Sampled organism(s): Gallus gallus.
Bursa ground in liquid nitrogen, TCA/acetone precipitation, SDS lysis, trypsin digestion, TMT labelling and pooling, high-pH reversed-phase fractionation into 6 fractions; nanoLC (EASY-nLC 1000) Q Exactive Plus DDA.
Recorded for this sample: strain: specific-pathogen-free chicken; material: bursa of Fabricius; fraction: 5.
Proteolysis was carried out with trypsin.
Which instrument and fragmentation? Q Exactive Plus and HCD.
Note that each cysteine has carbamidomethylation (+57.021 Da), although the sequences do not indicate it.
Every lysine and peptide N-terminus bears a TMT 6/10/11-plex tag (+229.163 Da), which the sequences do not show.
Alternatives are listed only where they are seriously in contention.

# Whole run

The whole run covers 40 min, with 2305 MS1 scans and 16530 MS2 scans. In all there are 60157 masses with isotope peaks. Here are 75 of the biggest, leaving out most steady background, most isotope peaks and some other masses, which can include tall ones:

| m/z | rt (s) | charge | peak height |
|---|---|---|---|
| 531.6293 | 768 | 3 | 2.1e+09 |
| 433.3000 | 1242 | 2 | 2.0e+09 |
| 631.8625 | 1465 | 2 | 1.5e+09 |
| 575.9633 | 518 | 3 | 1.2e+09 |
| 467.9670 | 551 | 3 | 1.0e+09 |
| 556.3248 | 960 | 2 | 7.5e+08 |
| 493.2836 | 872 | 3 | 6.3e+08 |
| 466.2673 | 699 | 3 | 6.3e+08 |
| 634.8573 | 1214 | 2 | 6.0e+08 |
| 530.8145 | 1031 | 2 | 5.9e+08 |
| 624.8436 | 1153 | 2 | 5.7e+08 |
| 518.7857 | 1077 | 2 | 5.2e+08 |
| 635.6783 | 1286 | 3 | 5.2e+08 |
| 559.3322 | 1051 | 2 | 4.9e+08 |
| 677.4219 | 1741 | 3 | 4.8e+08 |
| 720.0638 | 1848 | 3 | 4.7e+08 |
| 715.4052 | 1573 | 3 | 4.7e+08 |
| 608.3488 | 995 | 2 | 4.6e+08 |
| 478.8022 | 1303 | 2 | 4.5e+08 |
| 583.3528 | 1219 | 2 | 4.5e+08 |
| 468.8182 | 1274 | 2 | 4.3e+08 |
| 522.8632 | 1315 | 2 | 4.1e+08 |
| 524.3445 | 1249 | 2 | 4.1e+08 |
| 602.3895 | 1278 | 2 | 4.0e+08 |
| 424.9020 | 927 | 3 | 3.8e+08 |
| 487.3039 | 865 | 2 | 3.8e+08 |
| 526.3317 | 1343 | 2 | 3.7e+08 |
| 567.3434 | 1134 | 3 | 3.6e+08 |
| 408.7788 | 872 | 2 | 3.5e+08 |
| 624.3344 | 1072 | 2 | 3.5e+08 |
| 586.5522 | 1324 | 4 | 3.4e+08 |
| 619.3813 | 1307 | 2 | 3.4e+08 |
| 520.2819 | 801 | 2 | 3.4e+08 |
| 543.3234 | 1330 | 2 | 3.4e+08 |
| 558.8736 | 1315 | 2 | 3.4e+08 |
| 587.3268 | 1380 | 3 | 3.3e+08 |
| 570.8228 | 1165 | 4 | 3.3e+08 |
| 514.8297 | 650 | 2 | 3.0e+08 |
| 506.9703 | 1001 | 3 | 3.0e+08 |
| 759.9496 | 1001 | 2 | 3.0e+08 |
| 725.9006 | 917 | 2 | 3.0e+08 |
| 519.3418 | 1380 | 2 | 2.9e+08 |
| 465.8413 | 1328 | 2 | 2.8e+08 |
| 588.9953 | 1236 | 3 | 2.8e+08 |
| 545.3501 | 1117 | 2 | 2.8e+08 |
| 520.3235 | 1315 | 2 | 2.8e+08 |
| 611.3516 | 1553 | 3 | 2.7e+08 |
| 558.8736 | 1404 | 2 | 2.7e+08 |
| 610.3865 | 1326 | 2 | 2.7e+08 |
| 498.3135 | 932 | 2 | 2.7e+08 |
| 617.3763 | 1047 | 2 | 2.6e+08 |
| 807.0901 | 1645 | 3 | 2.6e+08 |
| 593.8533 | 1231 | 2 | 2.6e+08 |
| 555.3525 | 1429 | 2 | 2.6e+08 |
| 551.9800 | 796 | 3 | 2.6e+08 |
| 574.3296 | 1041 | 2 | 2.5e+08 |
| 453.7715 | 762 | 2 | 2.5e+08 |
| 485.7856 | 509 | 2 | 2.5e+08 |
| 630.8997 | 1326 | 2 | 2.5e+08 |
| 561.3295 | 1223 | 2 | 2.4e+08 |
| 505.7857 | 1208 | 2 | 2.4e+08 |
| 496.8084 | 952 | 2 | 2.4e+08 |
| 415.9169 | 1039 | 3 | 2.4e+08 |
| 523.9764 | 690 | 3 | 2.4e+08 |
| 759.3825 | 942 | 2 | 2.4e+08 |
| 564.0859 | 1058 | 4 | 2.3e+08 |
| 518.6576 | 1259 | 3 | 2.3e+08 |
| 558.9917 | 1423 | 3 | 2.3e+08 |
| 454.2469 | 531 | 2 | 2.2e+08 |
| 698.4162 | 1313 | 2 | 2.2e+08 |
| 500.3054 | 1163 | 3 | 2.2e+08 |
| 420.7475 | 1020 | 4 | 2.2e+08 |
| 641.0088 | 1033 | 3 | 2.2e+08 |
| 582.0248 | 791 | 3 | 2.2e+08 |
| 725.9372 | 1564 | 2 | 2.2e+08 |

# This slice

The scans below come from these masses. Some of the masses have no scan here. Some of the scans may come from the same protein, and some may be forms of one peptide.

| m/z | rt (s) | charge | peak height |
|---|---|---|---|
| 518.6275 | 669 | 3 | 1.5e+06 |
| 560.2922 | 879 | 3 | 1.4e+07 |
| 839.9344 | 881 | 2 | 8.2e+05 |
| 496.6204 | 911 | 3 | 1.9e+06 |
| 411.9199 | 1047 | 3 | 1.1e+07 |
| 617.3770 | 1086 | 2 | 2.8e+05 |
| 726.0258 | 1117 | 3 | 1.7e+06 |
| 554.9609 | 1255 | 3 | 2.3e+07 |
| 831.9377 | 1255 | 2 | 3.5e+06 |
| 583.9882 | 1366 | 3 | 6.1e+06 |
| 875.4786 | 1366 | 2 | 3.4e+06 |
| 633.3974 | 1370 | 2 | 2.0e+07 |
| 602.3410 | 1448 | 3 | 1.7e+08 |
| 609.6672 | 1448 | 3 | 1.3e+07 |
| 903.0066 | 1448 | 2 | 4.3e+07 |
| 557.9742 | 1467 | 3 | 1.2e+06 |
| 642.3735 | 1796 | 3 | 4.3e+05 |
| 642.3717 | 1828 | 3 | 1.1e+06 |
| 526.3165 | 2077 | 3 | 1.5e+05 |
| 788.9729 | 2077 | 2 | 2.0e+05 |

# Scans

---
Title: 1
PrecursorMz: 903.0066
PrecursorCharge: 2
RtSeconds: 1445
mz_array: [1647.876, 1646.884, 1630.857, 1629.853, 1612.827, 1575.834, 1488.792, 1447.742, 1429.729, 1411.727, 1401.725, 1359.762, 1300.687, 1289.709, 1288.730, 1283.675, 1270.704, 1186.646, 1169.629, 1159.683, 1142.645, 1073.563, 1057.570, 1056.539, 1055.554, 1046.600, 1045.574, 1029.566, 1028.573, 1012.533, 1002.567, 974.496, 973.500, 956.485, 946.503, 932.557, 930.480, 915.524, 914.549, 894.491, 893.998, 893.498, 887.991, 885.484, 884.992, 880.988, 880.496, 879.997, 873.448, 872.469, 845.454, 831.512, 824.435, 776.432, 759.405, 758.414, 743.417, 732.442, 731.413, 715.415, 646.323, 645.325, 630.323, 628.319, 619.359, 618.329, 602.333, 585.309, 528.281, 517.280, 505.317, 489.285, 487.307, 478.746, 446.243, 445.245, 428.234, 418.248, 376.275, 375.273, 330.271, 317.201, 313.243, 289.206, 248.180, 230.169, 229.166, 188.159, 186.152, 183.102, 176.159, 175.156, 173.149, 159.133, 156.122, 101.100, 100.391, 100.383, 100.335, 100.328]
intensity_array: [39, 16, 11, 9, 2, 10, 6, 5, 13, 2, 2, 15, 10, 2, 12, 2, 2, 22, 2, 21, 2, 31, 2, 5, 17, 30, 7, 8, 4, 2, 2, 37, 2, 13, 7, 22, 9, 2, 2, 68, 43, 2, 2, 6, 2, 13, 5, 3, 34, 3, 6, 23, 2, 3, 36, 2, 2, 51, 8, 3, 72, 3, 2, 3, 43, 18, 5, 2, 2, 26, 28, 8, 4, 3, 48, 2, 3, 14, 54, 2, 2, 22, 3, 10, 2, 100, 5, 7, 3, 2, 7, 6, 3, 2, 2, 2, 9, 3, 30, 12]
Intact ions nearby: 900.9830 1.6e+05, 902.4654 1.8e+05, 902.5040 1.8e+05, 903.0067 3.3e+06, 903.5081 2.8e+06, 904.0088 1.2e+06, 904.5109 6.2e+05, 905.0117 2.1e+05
Identified fragments:
376.275: y1+
505.317: y2+
619.359: y3+
732.442: y4+
831.512: y5+
932.557: y6+
1046.600: y7+
1159.683: y8+
1288.730: y9+
1359.762: y10+
1488.792: y11+
317.201: b1+
446.243: b2+
517.280: b3+
646.323: b4+
759.405: b5+
873.448: b6+
974.496: b7+
1073.563: b8+
1186.646: b9+
1300.687: b10+
1429.729: b11+
487.307: y2-H2O+
602.333: y3-NH3+
715.415: y4-NH3+
914.549: y6-H2O+
915.524: y6-NH3+
1029.566: y7-NH3+
1270.704: y9-H2O+
428.234: b2-H2O+
956.485: b7-H2O+
1055.554: b8-H2O+
1056.539: b8-NH3+
1169.629: b9-NH3+
1411.727: b11-H2O+
289.206: a1+
418.248: a2+
489.285: a3+
618.329: a4+
731.413: a5+
845.454: a6+
946.503: a7+
1045.574: a8+
893.998: prec-H2O++
894.491: prec-NH3++
230.169: intact tag
Possible sequences: {"SEAELNTVLNEK": 0.99}
Protein: Lamin-B2 (LMNB2, P14732)

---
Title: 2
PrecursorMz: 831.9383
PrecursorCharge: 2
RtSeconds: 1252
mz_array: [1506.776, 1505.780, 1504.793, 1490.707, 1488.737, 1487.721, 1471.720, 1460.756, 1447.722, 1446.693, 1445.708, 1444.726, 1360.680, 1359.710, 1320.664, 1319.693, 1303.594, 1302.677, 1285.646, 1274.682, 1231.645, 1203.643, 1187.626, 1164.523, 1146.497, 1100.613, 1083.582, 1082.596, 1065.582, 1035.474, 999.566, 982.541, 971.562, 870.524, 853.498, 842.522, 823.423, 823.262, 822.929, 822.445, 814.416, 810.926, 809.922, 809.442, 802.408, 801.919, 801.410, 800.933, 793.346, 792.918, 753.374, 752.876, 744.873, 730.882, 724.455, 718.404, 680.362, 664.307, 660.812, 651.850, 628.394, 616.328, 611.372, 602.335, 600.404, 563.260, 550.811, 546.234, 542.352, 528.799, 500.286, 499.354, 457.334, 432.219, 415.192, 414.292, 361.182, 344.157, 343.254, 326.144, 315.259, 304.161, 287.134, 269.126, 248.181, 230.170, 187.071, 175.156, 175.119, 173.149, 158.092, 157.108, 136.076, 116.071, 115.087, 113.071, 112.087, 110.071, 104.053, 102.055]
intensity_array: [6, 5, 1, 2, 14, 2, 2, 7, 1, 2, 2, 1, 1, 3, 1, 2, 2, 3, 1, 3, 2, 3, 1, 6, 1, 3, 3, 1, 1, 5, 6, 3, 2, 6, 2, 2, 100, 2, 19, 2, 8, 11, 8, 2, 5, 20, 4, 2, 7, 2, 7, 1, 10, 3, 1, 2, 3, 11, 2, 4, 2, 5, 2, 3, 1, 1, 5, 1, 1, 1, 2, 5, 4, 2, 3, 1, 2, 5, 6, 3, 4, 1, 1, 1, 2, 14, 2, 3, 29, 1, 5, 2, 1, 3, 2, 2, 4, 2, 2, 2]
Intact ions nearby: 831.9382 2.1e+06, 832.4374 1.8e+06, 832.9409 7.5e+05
Identified fragments:
175.119: y1+
304.161: y2+
361.182: y3+
432.219: y4+
563.260: y5+
664.307: y6+
793.346: y7+
1035.474: y9+
1164.523: y10+
660.812: y11++
343.254: b1+
499.354: b2+
628.394: b3+
870.524: b5+
999.566: b6+
500.286: b6++
1100.613: b7+
550.811: b7++
1231.645: b8+
616.328: b8++
1302.677: b9+
651.850: b9++
1359.710: b10+
680.362: b10++
744.873: b11++
157.108: y1-H2O+
158.092: y1-NH3+
287.134: y2-NH3+
344.157: y3-NH3+
415.192: y4-NH3+
546.234: y5-NH3+
1146.497: y10-H2O+
1303.594: y11-NH3+
611.372: b3-NH3+
724.455: b4-NH3+
853.498: b5-NH3+
982.541: b6-NH3+
1082.596: b7-H2O+
1083.582: b7-NH3+
1471.720: b11-NH3+
315.259: a1+
600.404: a3+
822.929: prec-H2O++
823.423: prec-NH3++
187.071: int. GE
102.055: imm. E
104.053: imm. M
112.087: imm. R-NH3
230.170: intact tag
Possible sequences: {"IRELEETMAGER": 0.99}
Protein: a variant or close relative of Lamin-B2 (LMNB2, P14732)

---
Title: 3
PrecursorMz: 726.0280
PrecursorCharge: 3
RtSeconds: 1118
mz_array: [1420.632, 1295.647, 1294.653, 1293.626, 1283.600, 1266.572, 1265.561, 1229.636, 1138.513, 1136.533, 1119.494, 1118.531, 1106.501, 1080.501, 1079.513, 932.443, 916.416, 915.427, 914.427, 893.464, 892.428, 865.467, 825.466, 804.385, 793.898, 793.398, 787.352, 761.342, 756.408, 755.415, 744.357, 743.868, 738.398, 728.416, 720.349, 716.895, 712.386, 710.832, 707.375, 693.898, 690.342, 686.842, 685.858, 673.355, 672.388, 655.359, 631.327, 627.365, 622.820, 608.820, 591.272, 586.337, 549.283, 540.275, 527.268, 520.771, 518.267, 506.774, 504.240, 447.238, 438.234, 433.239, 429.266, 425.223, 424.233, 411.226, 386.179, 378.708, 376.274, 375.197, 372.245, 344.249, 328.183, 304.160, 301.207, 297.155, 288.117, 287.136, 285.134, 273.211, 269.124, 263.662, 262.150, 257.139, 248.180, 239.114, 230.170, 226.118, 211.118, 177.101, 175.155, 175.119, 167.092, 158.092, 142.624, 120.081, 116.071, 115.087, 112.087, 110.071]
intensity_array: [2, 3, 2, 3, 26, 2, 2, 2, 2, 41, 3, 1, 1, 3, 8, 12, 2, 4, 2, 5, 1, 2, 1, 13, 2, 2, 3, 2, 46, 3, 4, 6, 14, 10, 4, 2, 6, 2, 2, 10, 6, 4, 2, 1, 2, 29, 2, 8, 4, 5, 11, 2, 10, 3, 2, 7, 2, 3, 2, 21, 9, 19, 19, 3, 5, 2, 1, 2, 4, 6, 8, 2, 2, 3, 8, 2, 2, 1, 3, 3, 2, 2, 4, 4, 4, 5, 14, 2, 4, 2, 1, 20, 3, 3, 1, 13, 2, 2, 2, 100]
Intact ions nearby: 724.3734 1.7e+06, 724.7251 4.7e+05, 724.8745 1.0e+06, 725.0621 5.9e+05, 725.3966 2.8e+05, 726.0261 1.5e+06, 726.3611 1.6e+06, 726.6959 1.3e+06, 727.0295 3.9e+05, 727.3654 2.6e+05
Identified fragments:
175.119: y1+
304.160: y2+
375.197: y3+
504.240: y4+
591.272: y5+
690.342: y6+
804.385: y7+
932.443: y8+
1079.513: y9+
1136.533: y10+
1283.600: y11+
710.832: y12++
301.207: b1+
372.245: b2+
429.266: b3+
655.359: b5+
756.408: b6+
893.464: b7+
447.238: b7++
520.771: b8++
549.283: b9++
622.820: b10++
686.842: b11++
743.868: b12++
793.398: b13++
158.092: y1-NH3+
287.136: y2-NH3+
787.352: y7-NH3+
914.427: y8-H2O+
1118.531: y10-H2O+
1119.494: y10-NH3+
1266.572: y11-NH3+
738.398: b6-H2O+
438.234: b7-H2O++
540.275: b9-H2O++
892.428: b15-H2O++
273.211: a1+
344.249: a2+
627.365: a5+
728.416: a6+
865.467: a7+
720.349: prec-NH3+++
211.118: int. TH-CO
226.118: int. AGP
239.114: int. TH
257.139: int. HF-CO
285.134: int. HF
288.117: int. SEA
386.179: int. THF
110.071: imm. H
112.087: imm. R-NH3
120.081: imm. F
230.170: intact tag
793.898: b13++ iso1
Possible sequences: {"AAGPETHFGFQNVSEAER": 0.99}
Protein: 2-methoxy-6-polyprenyl-1,4-benzoquinol methylase, mitochondrial (COQ5, Q5ZLL5)

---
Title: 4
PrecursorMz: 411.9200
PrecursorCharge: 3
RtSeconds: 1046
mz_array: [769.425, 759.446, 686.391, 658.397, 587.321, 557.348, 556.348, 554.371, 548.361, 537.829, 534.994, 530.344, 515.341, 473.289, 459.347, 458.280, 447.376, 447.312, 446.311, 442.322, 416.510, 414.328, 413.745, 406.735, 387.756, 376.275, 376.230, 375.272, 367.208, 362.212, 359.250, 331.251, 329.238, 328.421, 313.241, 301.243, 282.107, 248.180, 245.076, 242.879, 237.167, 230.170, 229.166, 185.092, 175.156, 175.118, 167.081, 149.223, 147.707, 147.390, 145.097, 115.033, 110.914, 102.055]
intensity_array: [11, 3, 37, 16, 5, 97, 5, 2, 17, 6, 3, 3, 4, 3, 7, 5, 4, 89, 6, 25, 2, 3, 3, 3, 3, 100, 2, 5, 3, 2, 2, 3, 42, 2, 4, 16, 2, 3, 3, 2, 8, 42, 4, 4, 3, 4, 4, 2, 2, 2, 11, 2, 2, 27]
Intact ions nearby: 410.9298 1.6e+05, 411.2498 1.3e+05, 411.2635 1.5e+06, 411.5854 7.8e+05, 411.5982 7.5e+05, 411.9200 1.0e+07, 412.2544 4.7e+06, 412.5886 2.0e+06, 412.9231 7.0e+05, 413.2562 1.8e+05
Identified fragments:
376.275: y1+
447.312: y2+
548.361: y3+
329.238: b1+
442.322: b2+
557.348: b3+
686.391: b4+
359.250: y1-NH3+
530.344: y3-H2O+
769.425: b5-H2O+
301.243: a1+
414.328: a2+
658.397: a4+
245.076: int. DE
102.055: imm. E
230.170: intact tag
Possible sequences: {"VLDETAK": 0.98}
Protein: Lamin-B2 (LMNB2, P14732)

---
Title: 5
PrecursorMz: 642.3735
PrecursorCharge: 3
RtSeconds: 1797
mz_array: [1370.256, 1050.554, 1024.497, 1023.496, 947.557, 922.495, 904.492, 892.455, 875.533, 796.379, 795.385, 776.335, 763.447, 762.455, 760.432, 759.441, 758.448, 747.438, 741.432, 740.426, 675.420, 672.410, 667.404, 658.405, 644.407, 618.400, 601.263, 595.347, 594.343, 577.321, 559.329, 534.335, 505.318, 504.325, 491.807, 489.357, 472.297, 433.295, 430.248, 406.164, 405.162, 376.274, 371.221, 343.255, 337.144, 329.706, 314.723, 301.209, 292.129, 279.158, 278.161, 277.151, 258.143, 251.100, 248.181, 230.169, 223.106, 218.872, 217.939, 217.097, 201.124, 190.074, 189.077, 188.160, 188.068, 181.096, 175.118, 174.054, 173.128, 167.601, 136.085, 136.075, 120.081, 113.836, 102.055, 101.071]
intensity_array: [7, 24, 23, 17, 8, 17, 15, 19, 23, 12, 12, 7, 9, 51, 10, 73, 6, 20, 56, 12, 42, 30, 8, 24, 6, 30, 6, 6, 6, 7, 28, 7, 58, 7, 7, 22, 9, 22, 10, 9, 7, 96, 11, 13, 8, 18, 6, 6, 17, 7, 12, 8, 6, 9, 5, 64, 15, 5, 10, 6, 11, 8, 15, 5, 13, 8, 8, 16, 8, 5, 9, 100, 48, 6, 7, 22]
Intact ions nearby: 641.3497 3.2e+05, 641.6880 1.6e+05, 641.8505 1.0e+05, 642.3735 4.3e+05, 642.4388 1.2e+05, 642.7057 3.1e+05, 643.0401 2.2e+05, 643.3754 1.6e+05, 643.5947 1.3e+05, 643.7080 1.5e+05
Identified fragments:
376.274: y1+
505.318: y2+
618.400: y3+
675.420: y4+
762.455: y5+
875.533: y6+
343.255: b1+
472.297: b2+
559.329: b3+
672.410: b4+
759.441: b5+
922.495: b6+
1050.554: b7+
658.405: y4-NH3+
329.706: y4-NH3++
741.432: b5-H2O+
904.492: b6-H2O+
173.128: int. SL-CO
201.124: int. SL
223.106: int. SY-CO
251.100: int. SY
258.143: int. LSG
292.129: int. YQ
101.071: imm. Q
102.055: imm. E
136.075: imm. Y
230.169: intact tag
Possible sequences: {"IESLSYQLSGLQ[+0.9840]K": 0.99}
Protein: a variant or close relative of Lamin-B2 (LMNB2, P14732)

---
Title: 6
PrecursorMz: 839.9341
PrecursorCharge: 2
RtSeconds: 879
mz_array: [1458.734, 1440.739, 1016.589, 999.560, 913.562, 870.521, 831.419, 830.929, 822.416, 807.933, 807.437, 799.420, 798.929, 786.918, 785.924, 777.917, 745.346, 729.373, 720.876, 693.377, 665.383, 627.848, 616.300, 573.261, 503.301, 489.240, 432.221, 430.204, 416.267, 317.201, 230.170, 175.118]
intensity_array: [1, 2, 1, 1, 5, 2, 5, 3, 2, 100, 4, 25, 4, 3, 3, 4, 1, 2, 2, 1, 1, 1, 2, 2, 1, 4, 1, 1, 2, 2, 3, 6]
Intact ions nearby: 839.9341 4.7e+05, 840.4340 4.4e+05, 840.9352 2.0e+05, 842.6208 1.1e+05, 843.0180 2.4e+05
Relative to scan 2, this peptide measures about 15.99 Da heavier. The peaks in common include scan 2's b5+, b6+, y1+ and y4+.
Identified fragments:
175.118: y1+
432.221: y4+
870.521: b5+
999.560: b6+
616.300: y6-CH4SO+
745.346: y7-CH4SO+
807.933: prec-CH4SO++
830.929: prec-H2O++
831.419: prec-NH3++
230.170: intact tag
Possible sequences: {"IRELEETM[+15.9949]AGER": 0.90}
Protein: a variant or close relative of Lamin-B2 (LMNB2, P14732)

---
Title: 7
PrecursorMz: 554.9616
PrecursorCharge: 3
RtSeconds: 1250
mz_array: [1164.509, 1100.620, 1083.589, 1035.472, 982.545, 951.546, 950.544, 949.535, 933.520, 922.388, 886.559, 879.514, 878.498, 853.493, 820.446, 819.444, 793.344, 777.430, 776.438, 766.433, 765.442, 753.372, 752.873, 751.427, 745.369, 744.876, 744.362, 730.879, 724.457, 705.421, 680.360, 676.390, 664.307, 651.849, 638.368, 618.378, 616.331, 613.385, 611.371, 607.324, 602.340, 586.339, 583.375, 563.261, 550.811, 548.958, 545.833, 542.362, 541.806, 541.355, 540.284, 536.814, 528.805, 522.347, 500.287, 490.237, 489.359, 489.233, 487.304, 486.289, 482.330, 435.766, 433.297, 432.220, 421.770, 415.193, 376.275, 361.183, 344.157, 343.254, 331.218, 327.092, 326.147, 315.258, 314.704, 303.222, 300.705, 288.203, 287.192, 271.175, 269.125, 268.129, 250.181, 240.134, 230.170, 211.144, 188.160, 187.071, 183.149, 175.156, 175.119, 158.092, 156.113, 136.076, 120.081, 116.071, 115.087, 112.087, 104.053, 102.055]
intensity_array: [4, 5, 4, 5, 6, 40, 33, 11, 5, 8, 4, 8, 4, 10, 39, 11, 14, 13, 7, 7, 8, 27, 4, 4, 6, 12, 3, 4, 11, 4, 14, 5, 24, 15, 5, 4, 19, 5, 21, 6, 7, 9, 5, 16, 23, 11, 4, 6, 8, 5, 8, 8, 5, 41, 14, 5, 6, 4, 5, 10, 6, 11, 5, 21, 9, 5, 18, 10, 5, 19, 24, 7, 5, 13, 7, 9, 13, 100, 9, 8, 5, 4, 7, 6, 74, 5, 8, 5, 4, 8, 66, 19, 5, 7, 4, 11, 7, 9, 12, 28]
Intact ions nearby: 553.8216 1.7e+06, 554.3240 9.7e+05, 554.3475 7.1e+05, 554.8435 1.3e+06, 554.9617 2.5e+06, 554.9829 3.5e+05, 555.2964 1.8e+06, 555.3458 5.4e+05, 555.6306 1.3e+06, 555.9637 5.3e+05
The same neutral mass as scan 2, in a different charge state and at about the same time. The peaks in common include that scan's y1+, y3+, y4+, y5+, y6+, y7+, y9+ and y10+.
Identified fragments:
175.119: y1+
361.183: y3+
432.220: y4+
563.261: y5+
664.307: y6+
793.344: y7+
922.388: y8+
1035.472: y9+
1164.509: y10+
343.254: b1+
250.181: b2++
314.704: b3++
435.766: b5++
500.287: b6++
1100.620: b7+
550.811: b7++
616.331: b8++
651.849: b9++
680.360: b10++
744.876: b11++
158.092: y1-NH3+
344.157: y3-NH3+
415.193: y4-NH3+
482.330: b2-NH3+
611.371: b3-NH3+
724.457: b4-NH3+
853.493: b5-NH3+
982.545: b6-NH3+
1083.589: b7-NH3+
541.806: b7-H2O++
607.324: b8-H2O++
315.258: a1+
548.958: prec-H2O+++
102.055: imm. E
104.053: imm. M
112.087: imm. R-NH3
230.170: intact tag
Possible sequences: {"IRELEETMAGER": 0.99}
Protein: a variant or close relative of Lamin-B2 (LMNB2, P14732)

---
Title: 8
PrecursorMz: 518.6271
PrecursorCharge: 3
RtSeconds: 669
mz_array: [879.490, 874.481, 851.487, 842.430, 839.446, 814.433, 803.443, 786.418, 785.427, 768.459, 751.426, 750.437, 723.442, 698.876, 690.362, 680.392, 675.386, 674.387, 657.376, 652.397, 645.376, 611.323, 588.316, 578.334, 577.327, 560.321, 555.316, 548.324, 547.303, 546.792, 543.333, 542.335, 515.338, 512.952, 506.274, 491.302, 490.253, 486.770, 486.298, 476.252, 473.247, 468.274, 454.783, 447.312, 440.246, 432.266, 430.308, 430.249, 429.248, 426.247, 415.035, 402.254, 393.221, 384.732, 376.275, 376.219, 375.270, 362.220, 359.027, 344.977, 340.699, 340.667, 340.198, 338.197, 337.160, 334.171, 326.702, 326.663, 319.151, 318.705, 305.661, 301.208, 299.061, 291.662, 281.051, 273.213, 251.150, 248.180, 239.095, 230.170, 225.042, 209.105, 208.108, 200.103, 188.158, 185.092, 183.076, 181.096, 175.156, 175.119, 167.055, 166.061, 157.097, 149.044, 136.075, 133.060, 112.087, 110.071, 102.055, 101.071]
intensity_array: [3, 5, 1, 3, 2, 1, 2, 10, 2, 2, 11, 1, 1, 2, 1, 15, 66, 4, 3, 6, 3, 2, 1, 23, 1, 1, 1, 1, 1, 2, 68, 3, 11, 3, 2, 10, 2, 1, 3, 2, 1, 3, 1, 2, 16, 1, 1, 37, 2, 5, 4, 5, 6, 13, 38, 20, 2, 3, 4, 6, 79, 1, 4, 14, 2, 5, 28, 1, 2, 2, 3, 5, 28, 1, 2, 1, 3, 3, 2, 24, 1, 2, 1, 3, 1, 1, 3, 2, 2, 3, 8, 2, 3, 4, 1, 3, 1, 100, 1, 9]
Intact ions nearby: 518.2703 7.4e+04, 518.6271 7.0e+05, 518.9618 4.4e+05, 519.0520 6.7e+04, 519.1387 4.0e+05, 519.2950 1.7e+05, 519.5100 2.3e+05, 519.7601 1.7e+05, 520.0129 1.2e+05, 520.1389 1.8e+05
Identified fragments:
376.275: y1+
491.302: y2+
578.334: y3+
675.386: y4+
338.197: y4++
803.443: y5+
874.481: y6+
506.274: y7++
301.208: b1+
430.249: b2+
543.333: b3+
680.392: b4+
340.699: b4++
751.426: b5+
376.219: b5++
879.490: b6+
440.246: b6++
560.321: y3-H2O+
657.376: y4-H2O+
785.427: y5-H2O+
786.418: y5-NH3+
393.221: y5-H2O++
273.213: a1+
402.254: a2+
515.338: a3+
652.397: a4+
851.487: a6+
512.952: prec-NH3+++
157.097: int. PS-CO
185.092: int. PS
200.103: int. AQ
209.105: int. HA
251.150: int. IH
337.160: int. HAQ
101.071: imm. Q
102.055: imm. E
110.071: imm. H
230.170: intact tag
Possible sequences: {"AEIHAQPSDK": 0.99}
Protein: Integrin alpha-6 (ITGA6, P26007)

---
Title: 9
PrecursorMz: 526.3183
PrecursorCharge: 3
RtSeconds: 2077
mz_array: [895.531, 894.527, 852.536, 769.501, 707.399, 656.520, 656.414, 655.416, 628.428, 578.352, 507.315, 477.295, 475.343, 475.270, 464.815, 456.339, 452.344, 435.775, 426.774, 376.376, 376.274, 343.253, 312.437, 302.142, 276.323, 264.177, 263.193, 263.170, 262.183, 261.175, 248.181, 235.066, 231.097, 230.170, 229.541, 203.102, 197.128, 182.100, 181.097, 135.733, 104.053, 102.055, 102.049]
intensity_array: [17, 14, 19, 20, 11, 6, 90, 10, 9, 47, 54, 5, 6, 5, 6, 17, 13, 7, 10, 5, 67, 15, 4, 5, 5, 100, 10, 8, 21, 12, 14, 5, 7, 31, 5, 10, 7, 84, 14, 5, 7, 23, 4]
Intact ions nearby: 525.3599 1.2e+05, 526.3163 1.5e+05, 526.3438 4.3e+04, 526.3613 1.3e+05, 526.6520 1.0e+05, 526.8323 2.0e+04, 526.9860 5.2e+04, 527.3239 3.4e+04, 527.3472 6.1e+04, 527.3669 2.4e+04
Identified fragments:
376.274: y1+
507.315: y2+
578.352: y3+
707.399: y4+
343.253: b1+
456.339: b2+
656.414: b4+
769.501: b5+
852.536: b6-H2O+
203.102: int. TE-CO
231.097: int. TE
102.055: imm. E
104.053: imm. M
230.170: intact tag
Possible sequences: {"LLAELTEAMK": 0.99}
Protein: Optineurin (OPTN, Q90Z16)

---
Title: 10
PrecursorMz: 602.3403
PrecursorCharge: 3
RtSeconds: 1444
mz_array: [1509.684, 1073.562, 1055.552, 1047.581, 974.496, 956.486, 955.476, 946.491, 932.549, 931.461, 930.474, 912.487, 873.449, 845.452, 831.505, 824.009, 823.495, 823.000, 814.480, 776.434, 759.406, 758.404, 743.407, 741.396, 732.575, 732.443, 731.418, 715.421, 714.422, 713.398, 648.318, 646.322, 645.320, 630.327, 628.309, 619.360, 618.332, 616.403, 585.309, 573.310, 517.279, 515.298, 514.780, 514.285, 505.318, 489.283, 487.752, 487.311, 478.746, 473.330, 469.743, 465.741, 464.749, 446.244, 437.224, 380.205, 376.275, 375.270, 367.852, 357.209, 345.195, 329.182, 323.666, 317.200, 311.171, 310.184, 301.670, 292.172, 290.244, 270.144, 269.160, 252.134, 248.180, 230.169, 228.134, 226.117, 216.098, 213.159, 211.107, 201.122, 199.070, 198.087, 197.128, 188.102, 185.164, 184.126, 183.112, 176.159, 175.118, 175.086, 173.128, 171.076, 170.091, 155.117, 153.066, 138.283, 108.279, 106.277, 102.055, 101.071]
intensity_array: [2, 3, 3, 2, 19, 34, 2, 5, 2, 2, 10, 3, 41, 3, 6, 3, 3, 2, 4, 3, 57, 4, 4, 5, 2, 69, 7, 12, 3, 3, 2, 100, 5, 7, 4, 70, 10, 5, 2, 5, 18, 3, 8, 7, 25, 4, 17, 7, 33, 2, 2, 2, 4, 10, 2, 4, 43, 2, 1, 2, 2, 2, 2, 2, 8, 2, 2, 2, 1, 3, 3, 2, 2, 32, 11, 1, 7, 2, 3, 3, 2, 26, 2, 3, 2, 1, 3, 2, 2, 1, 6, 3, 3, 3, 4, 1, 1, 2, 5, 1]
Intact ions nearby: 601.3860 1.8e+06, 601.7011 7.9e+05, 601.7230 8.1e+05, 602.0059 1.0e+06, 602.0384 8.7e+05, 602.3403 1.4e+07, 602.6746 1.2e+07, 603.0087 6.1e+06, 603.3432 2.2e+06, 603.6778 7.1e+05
The same neutral mass as scan 1, at another charge and at about the same time. Shared peaks include scan 1's b7+, b8+, y1+, y2+, y3+, y4+, y5+ and y6+.
Identified fragments:
376.275: y1+
505.318: y2+
619.360: y3+
310.184: y3++
732.443: y4+
831.505: y5+
932.549: y6+
317.200: b1+
446.244: b2+
517.279: b3+
646.322: b4+
759.406: b5+
873.449: b6+
974.496: b7+
1073.562: b8+
487.311: y2-H2O+
301.670: y3-NH3++
715.421: y4-NH3+
814.480: y5-NH3+
628.309: b4-H2O+
741.396: b5-H2O+
956.486: b7-H2O+
1055.552: b8-H2O+
489.283: a3+
618.332: a4+
845.452: a6+
173.128: int. TV-CO
183.112: int. TV-H2O
185.164: int. VL-CO
188.102: int. NT-CO
198.087: int. NT-H2O
201.122: int. TV
213.159: int. VL
216.098: int. NT
228.134: int. LN
311.171: int. LNT-H2O
329.182: int. LNT
102.055: imm. E
230.169: intact tag
Possible sequences: {"SEAELNTVLNEK": 0.99}
Protein: Lamin-B2 (LMNB2, P14732)

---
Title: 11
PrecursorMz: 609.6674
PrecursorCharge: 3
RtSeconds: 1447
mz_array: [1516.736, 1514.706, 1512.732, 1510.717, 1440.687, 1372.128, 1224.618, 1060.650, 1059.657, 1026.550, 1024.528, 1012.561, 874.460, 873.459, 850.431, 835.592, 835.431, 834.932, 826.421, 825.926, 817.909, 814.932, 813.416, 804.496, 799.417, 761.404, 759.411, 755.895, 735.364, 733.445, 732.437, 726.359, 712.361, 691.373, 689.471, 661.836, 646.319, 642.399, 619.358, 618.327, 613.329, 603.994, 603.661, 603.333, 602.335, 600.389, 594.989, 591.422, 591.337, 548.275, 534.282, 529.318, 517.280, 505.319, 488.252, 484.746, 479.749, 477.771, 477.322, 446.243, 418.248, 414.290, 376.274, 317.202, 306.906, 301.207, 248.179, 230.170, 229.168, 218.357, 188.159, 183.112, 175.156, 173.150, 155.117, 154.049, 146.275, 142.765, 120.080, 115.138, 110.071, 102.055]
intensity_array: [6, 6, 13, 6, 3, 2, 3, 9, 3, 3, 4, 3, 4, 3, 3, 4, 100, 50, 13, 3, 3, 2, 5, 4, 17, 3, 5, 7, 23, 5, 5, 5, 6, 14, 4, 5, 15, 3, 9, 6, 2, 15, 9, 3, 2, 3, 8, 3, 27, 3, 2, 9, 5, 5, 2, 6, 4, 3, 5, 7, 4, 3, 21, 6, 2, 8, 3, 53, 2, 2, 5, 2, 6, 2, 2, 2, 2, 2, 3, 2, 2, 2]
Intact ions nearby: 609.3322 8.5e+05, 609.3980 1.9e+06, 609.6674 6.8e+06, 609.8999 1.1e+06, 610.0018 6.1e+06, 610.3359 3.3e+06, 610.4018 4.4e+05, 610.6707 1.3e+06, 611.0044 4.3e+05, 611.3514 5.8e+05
Identified fragments: none made
Possible sequences: not identified

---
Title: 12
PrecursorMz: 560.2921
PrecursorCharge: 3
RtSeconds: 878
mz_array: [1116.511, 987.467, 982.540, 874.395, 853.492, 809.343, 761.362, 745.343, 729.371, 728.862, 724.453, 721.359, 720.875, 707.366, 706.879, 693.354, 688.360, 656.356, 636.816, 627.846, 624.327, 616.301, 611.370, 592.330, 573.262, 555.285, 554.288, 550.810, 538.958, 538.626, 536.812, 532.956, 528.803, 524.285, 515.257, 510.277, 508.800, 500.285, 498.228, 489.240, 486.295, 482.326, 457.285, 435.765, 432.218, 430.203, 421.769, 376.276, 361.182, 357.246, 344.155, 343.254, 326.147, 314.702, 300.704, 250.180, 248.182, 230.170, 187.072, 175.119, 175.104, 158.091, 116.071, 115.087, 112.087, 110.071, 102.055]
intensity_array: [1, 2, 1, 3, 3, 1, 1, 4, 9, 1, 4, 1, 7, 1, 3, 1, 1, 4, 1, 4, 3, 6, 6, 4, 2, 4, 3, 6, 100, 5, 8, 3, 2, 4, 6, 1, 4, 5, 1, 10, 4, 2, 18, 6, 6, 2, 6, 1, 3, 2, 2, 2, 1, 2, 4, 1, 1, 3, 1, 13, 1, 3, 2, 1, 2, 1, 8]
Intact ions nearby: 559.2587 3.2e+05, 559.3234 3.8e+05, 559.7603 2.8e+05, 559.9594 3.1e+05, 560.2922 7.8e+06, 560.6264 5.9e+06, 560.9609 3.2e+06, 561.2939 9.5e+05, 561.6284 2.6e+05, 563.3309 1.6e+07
Compared with scan 7, the neutral mass is about 15.99 Da heavier. Shared peaks include scan 7's b2++, b3++, b5++, b6++, b7++, y1+, y3+ and y4+. Moved by the same mass, divided by the ion's charge: scan 7's b8++ to 624.327, b10++ to 688.360, y7+ to 809.343.
Identified fragments:
175.119: y1+
361.182: y3+
432.218: y4+
809.343: y7+
343.254: b1+
250.180: b2++
314.702: b3++
435.765: b5++
500.285: b6++
550.810: b7++
624.327: b8++
688.360: b10++
158.091: y1-NH3+
344.155: y3-NH3+
515.257: y5-CH4SO+
616.301: y6-CH4SO+
745.343: y7-CH4SO+
987.467: y9-CH4SO+
1116.511: y10-CH4SO+
482.326: b2-NH3+
611.370: b3-NH3+
724.453: b4-NH3+
853.492: b5-NH3+
982.540: b6-NH3+
538.958: prec-CH4SO+++
554.288: prec-H2O+++
102.055: imm. E
112.087: imm. R-NH3
230.170: intact tag
Possible sequences: {"IRELEETM[+15.9949]AGER": 0.99}
Protein: a variant or close relative of Lamin-B2 (LMNB2, P14732)

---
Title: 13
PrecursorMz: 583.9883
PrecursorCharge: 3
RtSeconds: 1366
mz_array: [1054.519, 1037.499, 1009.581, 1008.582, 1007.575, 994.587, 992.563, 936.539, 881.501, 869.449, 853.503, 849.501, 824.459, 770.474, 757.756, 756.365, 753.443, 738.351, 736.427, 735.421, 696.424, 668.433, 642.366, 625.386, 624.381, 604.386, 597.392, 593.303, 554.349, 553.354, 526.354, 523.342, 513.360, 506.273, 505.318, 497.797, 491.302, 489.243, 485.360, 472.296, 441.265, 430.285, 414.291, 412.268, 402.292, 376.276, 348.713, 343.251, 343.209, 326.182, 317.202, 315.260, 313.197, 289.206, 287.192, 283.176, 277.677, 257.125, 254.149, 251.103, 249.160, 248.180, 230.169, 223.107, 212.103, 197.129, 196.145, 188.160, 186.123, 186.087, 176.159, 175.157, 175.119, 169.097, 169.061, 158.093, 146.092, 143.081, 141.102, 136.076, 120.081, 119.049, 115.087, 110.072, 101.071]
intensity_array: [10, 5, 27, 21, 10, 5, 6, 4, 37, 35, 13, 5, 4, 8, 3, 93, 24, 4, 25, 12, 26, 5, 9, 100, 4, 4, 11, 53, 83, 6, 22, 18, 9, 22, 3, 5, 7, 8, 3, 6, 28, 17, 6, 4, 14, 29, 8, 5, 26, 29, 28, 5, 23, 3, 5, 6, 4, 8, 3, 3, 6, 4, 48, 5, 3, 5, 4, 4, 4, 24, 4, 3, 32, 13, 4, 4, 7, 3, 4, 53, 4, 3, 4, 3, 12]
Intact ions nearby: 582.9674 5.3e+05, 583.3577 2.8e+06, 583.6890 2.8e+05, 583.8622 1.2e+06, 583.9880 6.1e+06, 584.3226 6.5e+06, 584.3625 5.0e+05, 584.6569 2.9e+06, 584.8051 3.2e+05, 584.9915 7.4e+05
Identified fragments:
175.119: y1+
343.209: y3+
506.273: y4+
593.303: y5+
756.365: y6+
869.449: y7+
287.192: b1+
441.265: b3+
554.349: b4+
625.386: b5+
696.424: b6+
753.443: b7+
881.501: b8+
994.587: b9+
158.093: y1-NH3+
326.182: y3-NH3+
489.243: y4-NH3+
738.351: y6-H2O+
1037.499: y9-NH3+
526.354: a4+
597.392: a5+
668.433: a6+
853.503: a8+
115.087: int. AA-CO
141.102: int. PA-CO
143.081: int. AA
169.097: int. PA
186.087: int. GQ
223.107: int. YS-CO
251.103: int. YS
257.125: int. AGQ
101.071: imm. Q
136.076: imm. Y
230.169: intact tag
Possible sequences: {"GPGLAAGQLYSYPAR": 0.99}
Protein: Zinc finger protein ubi-d4 (REQ, P58268)

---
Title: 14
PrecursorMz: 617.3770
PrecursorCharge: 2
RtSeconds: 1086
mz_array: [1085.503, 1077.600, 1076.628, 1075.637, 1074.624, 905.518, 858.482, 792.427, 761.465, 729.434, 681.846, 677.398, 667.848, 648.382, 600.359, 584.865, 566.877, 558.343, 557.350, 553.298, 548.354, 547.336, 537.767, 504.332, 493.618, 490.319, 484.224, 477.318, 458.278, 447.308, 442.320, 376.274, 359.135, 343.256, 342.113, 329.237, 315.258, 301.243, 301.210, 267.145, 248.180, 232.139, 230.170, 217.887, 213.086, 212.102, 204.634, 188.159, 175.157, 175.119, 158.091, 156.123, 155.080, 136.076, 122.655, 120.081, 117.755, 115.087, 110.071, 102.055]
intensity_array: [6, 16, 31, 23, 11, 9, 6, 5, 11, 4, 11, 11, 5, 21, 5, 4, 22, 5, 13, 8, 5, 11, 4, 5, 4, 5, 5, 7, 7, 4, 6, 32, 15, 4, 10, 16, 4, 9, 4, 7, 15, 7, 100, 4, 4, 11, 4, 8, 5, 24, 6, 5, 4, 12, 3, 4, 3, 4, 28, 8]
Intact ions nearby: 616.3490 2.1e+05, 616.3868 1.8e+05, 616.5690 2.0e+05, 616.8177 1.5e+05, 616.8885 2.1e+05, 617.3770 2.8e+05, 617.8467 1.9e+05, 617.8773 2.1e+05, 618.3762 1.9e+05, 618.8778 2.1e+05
Same neutral mass as scan 4, in a different charge state. Recurring here: that scan's b1+, b2+, b3+, y1+, y2+ and y3+.
Identified fragments:
376.274: y1+
447.308: y2+
548.354: y3+
677.398: y4+
792.427: y5+
905.518: y6+
329.237: b1+
442.320: b2+
557.350: b3+
858.482: b6+
301.243: a1+
102.055: imm. E
230.170: intact tag
Possible sequences: {"VLDETAK": 0.99}
Protein: Lamin-B2 (LMNB2, P14732)

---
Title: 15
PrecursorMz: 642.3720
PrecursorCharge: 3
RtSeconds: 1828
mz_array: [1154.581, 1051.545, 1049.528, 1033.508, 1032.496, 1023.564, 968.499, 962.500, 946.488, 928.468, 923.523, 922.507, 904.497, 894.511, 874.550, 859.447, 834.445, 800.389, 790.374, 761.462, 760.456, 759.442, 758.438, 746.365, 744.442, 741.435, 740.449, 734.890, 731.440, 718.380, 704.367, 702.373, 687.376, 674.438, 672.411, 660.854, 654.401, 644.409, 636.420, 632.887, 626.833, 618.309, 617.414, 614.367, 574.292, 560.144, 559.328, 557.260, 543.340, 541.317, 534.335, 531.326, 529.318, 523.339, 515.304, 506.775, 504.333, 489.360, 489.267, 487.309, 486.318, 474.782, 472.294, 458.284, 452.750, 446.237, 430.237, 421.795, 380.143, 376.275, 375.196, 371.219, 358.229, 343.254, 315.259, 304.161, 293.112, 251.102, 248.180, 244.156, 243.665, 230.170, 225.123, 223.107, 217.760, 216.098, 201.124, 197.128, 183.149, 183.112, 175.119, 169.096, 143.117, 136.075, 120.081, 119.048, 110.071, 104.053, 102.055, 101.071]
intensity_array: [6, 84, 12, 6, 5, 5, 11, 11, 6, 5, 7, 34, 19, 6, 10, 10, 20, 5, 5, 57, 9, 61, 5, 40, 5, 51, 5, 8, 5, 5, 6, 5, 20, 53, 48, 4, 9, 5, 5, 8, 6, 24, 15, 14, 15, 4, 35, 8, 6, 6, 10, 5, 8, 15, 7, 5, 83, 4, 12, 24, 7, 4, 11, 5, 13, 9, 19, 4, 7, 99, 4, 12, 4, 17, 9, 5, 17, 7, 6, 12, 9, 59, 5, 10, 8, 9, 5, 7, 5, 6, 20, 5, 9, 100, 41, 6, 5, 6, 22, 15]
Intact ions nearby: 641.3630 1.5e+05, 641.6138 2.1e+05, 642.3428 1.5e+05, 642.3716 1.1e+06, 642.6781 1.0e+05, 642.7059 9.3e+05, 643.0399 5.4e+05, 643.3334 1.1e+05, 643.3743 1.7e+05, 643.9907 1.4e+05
Same precursor as scan 5. A modification may sit on another residue here, which would move the fragments between the two sites. The peaks in common include scan 5's b1+, b2+, b3+, b4+, b5+, b6+ and y1+.
Identified fragments:
376.275: y1+
504.333: y2+
617.414: y3+
674.438: y4+
761.462: y5+
874.550: y6+
343.254: b1+
472.294: b2+
559.328: b3+
672.411: b4+
759.442: b5+
922.507: b6+
1051.545: b7+
487.309: y2-NH3+
244.156: y2-NH3++
744.442: y5-NH3+
541.317: b3-H2O+
654.401: b4-H2O+
741.435: b5-H2O+
904.497: b6-H2O+
315.259: a1+
894.511: a6+
183.112: int. SL-H2O
201.124: int. SL
223.107: int. SY-CO
251.102: int. SY
293.112: int. YQ[+0.9840]
380.143: int. SYQ[+0.9840]
101.071: imm. Q
102.055: imm. E
136.075: imm. Y
230.170: intact tag
Possible sequences: {"IESLSYQ[+0.9840]LSGLQK": 0.90}
Protein: a variant or close relative of Lamin-B2 (LMNB2, P14732)

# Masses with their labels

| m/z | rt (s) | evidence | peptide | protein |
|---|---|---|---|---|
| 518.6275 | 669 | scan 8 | AEIHAQPSDK | ITGA6 |
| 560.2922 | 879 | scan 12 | IRELEETM[+15.9949]AGER | a variant or close relative of LMNB2 |
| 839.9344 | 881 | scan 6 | IRELEETM[+15.9949]AGER | a variant or close relative of LMNB2 |
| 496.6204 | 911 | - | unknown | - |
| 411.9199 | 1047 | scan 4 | VLDETAK | LMNB2 |
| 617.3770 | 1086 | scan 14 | VLDETAK | LMNB2 |
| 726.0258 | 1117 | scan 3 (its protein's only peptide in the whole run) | AAGPETHFGFQNVSEAER | COQ5 (rests on one peptide) |
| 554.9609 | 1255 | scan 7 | IRELEETMAGER | a variant or close relative of LMNB2 |
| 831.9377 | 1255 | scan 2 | IRELEETMAGER | a variant or close relative of LMNB2 |
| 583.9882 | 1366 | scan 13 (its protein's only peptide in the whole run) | GPGLAAGQLYSYPAR | REQ (rests on one peptide) |
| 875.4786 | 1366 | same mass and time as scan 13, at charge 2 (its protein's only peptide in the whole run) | GPGLAAGQLYSYPAR | REQ (rests on one peptide) |
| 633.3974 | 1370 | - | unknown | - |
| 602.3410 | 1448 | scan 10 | SEAELNTVLNEK | LMNB2 |
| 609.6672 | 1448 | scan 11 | unknown | - |
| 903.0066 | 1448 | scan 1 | SEAELNTVLNEK | LMNB2 |
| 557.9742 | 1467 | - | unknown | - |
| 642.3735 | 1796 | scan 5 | IESLSYQLSGLQ[+0.9840]K | a variant or close relative of LMNB2 |
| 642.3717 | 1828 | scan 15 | IESLSYQ[+0.9840]LSGLQK | a variant or close relative of LMNB2 |
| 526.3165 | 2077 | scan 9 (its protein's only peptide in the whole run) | LLAELTEAMK | OPTN (rests on one peptide) |
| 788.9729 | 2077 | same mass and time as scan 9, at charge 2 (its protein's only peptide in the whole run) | LLAELTEAMK | OPTN (rests on one peptide) |

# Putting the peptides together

- Scans 1, 2, 4, 5, 6, 7, 10, 12, 14 and 15: 4 peptides of Lamin-B2 (LMNB2, P14732) or of its close relatives.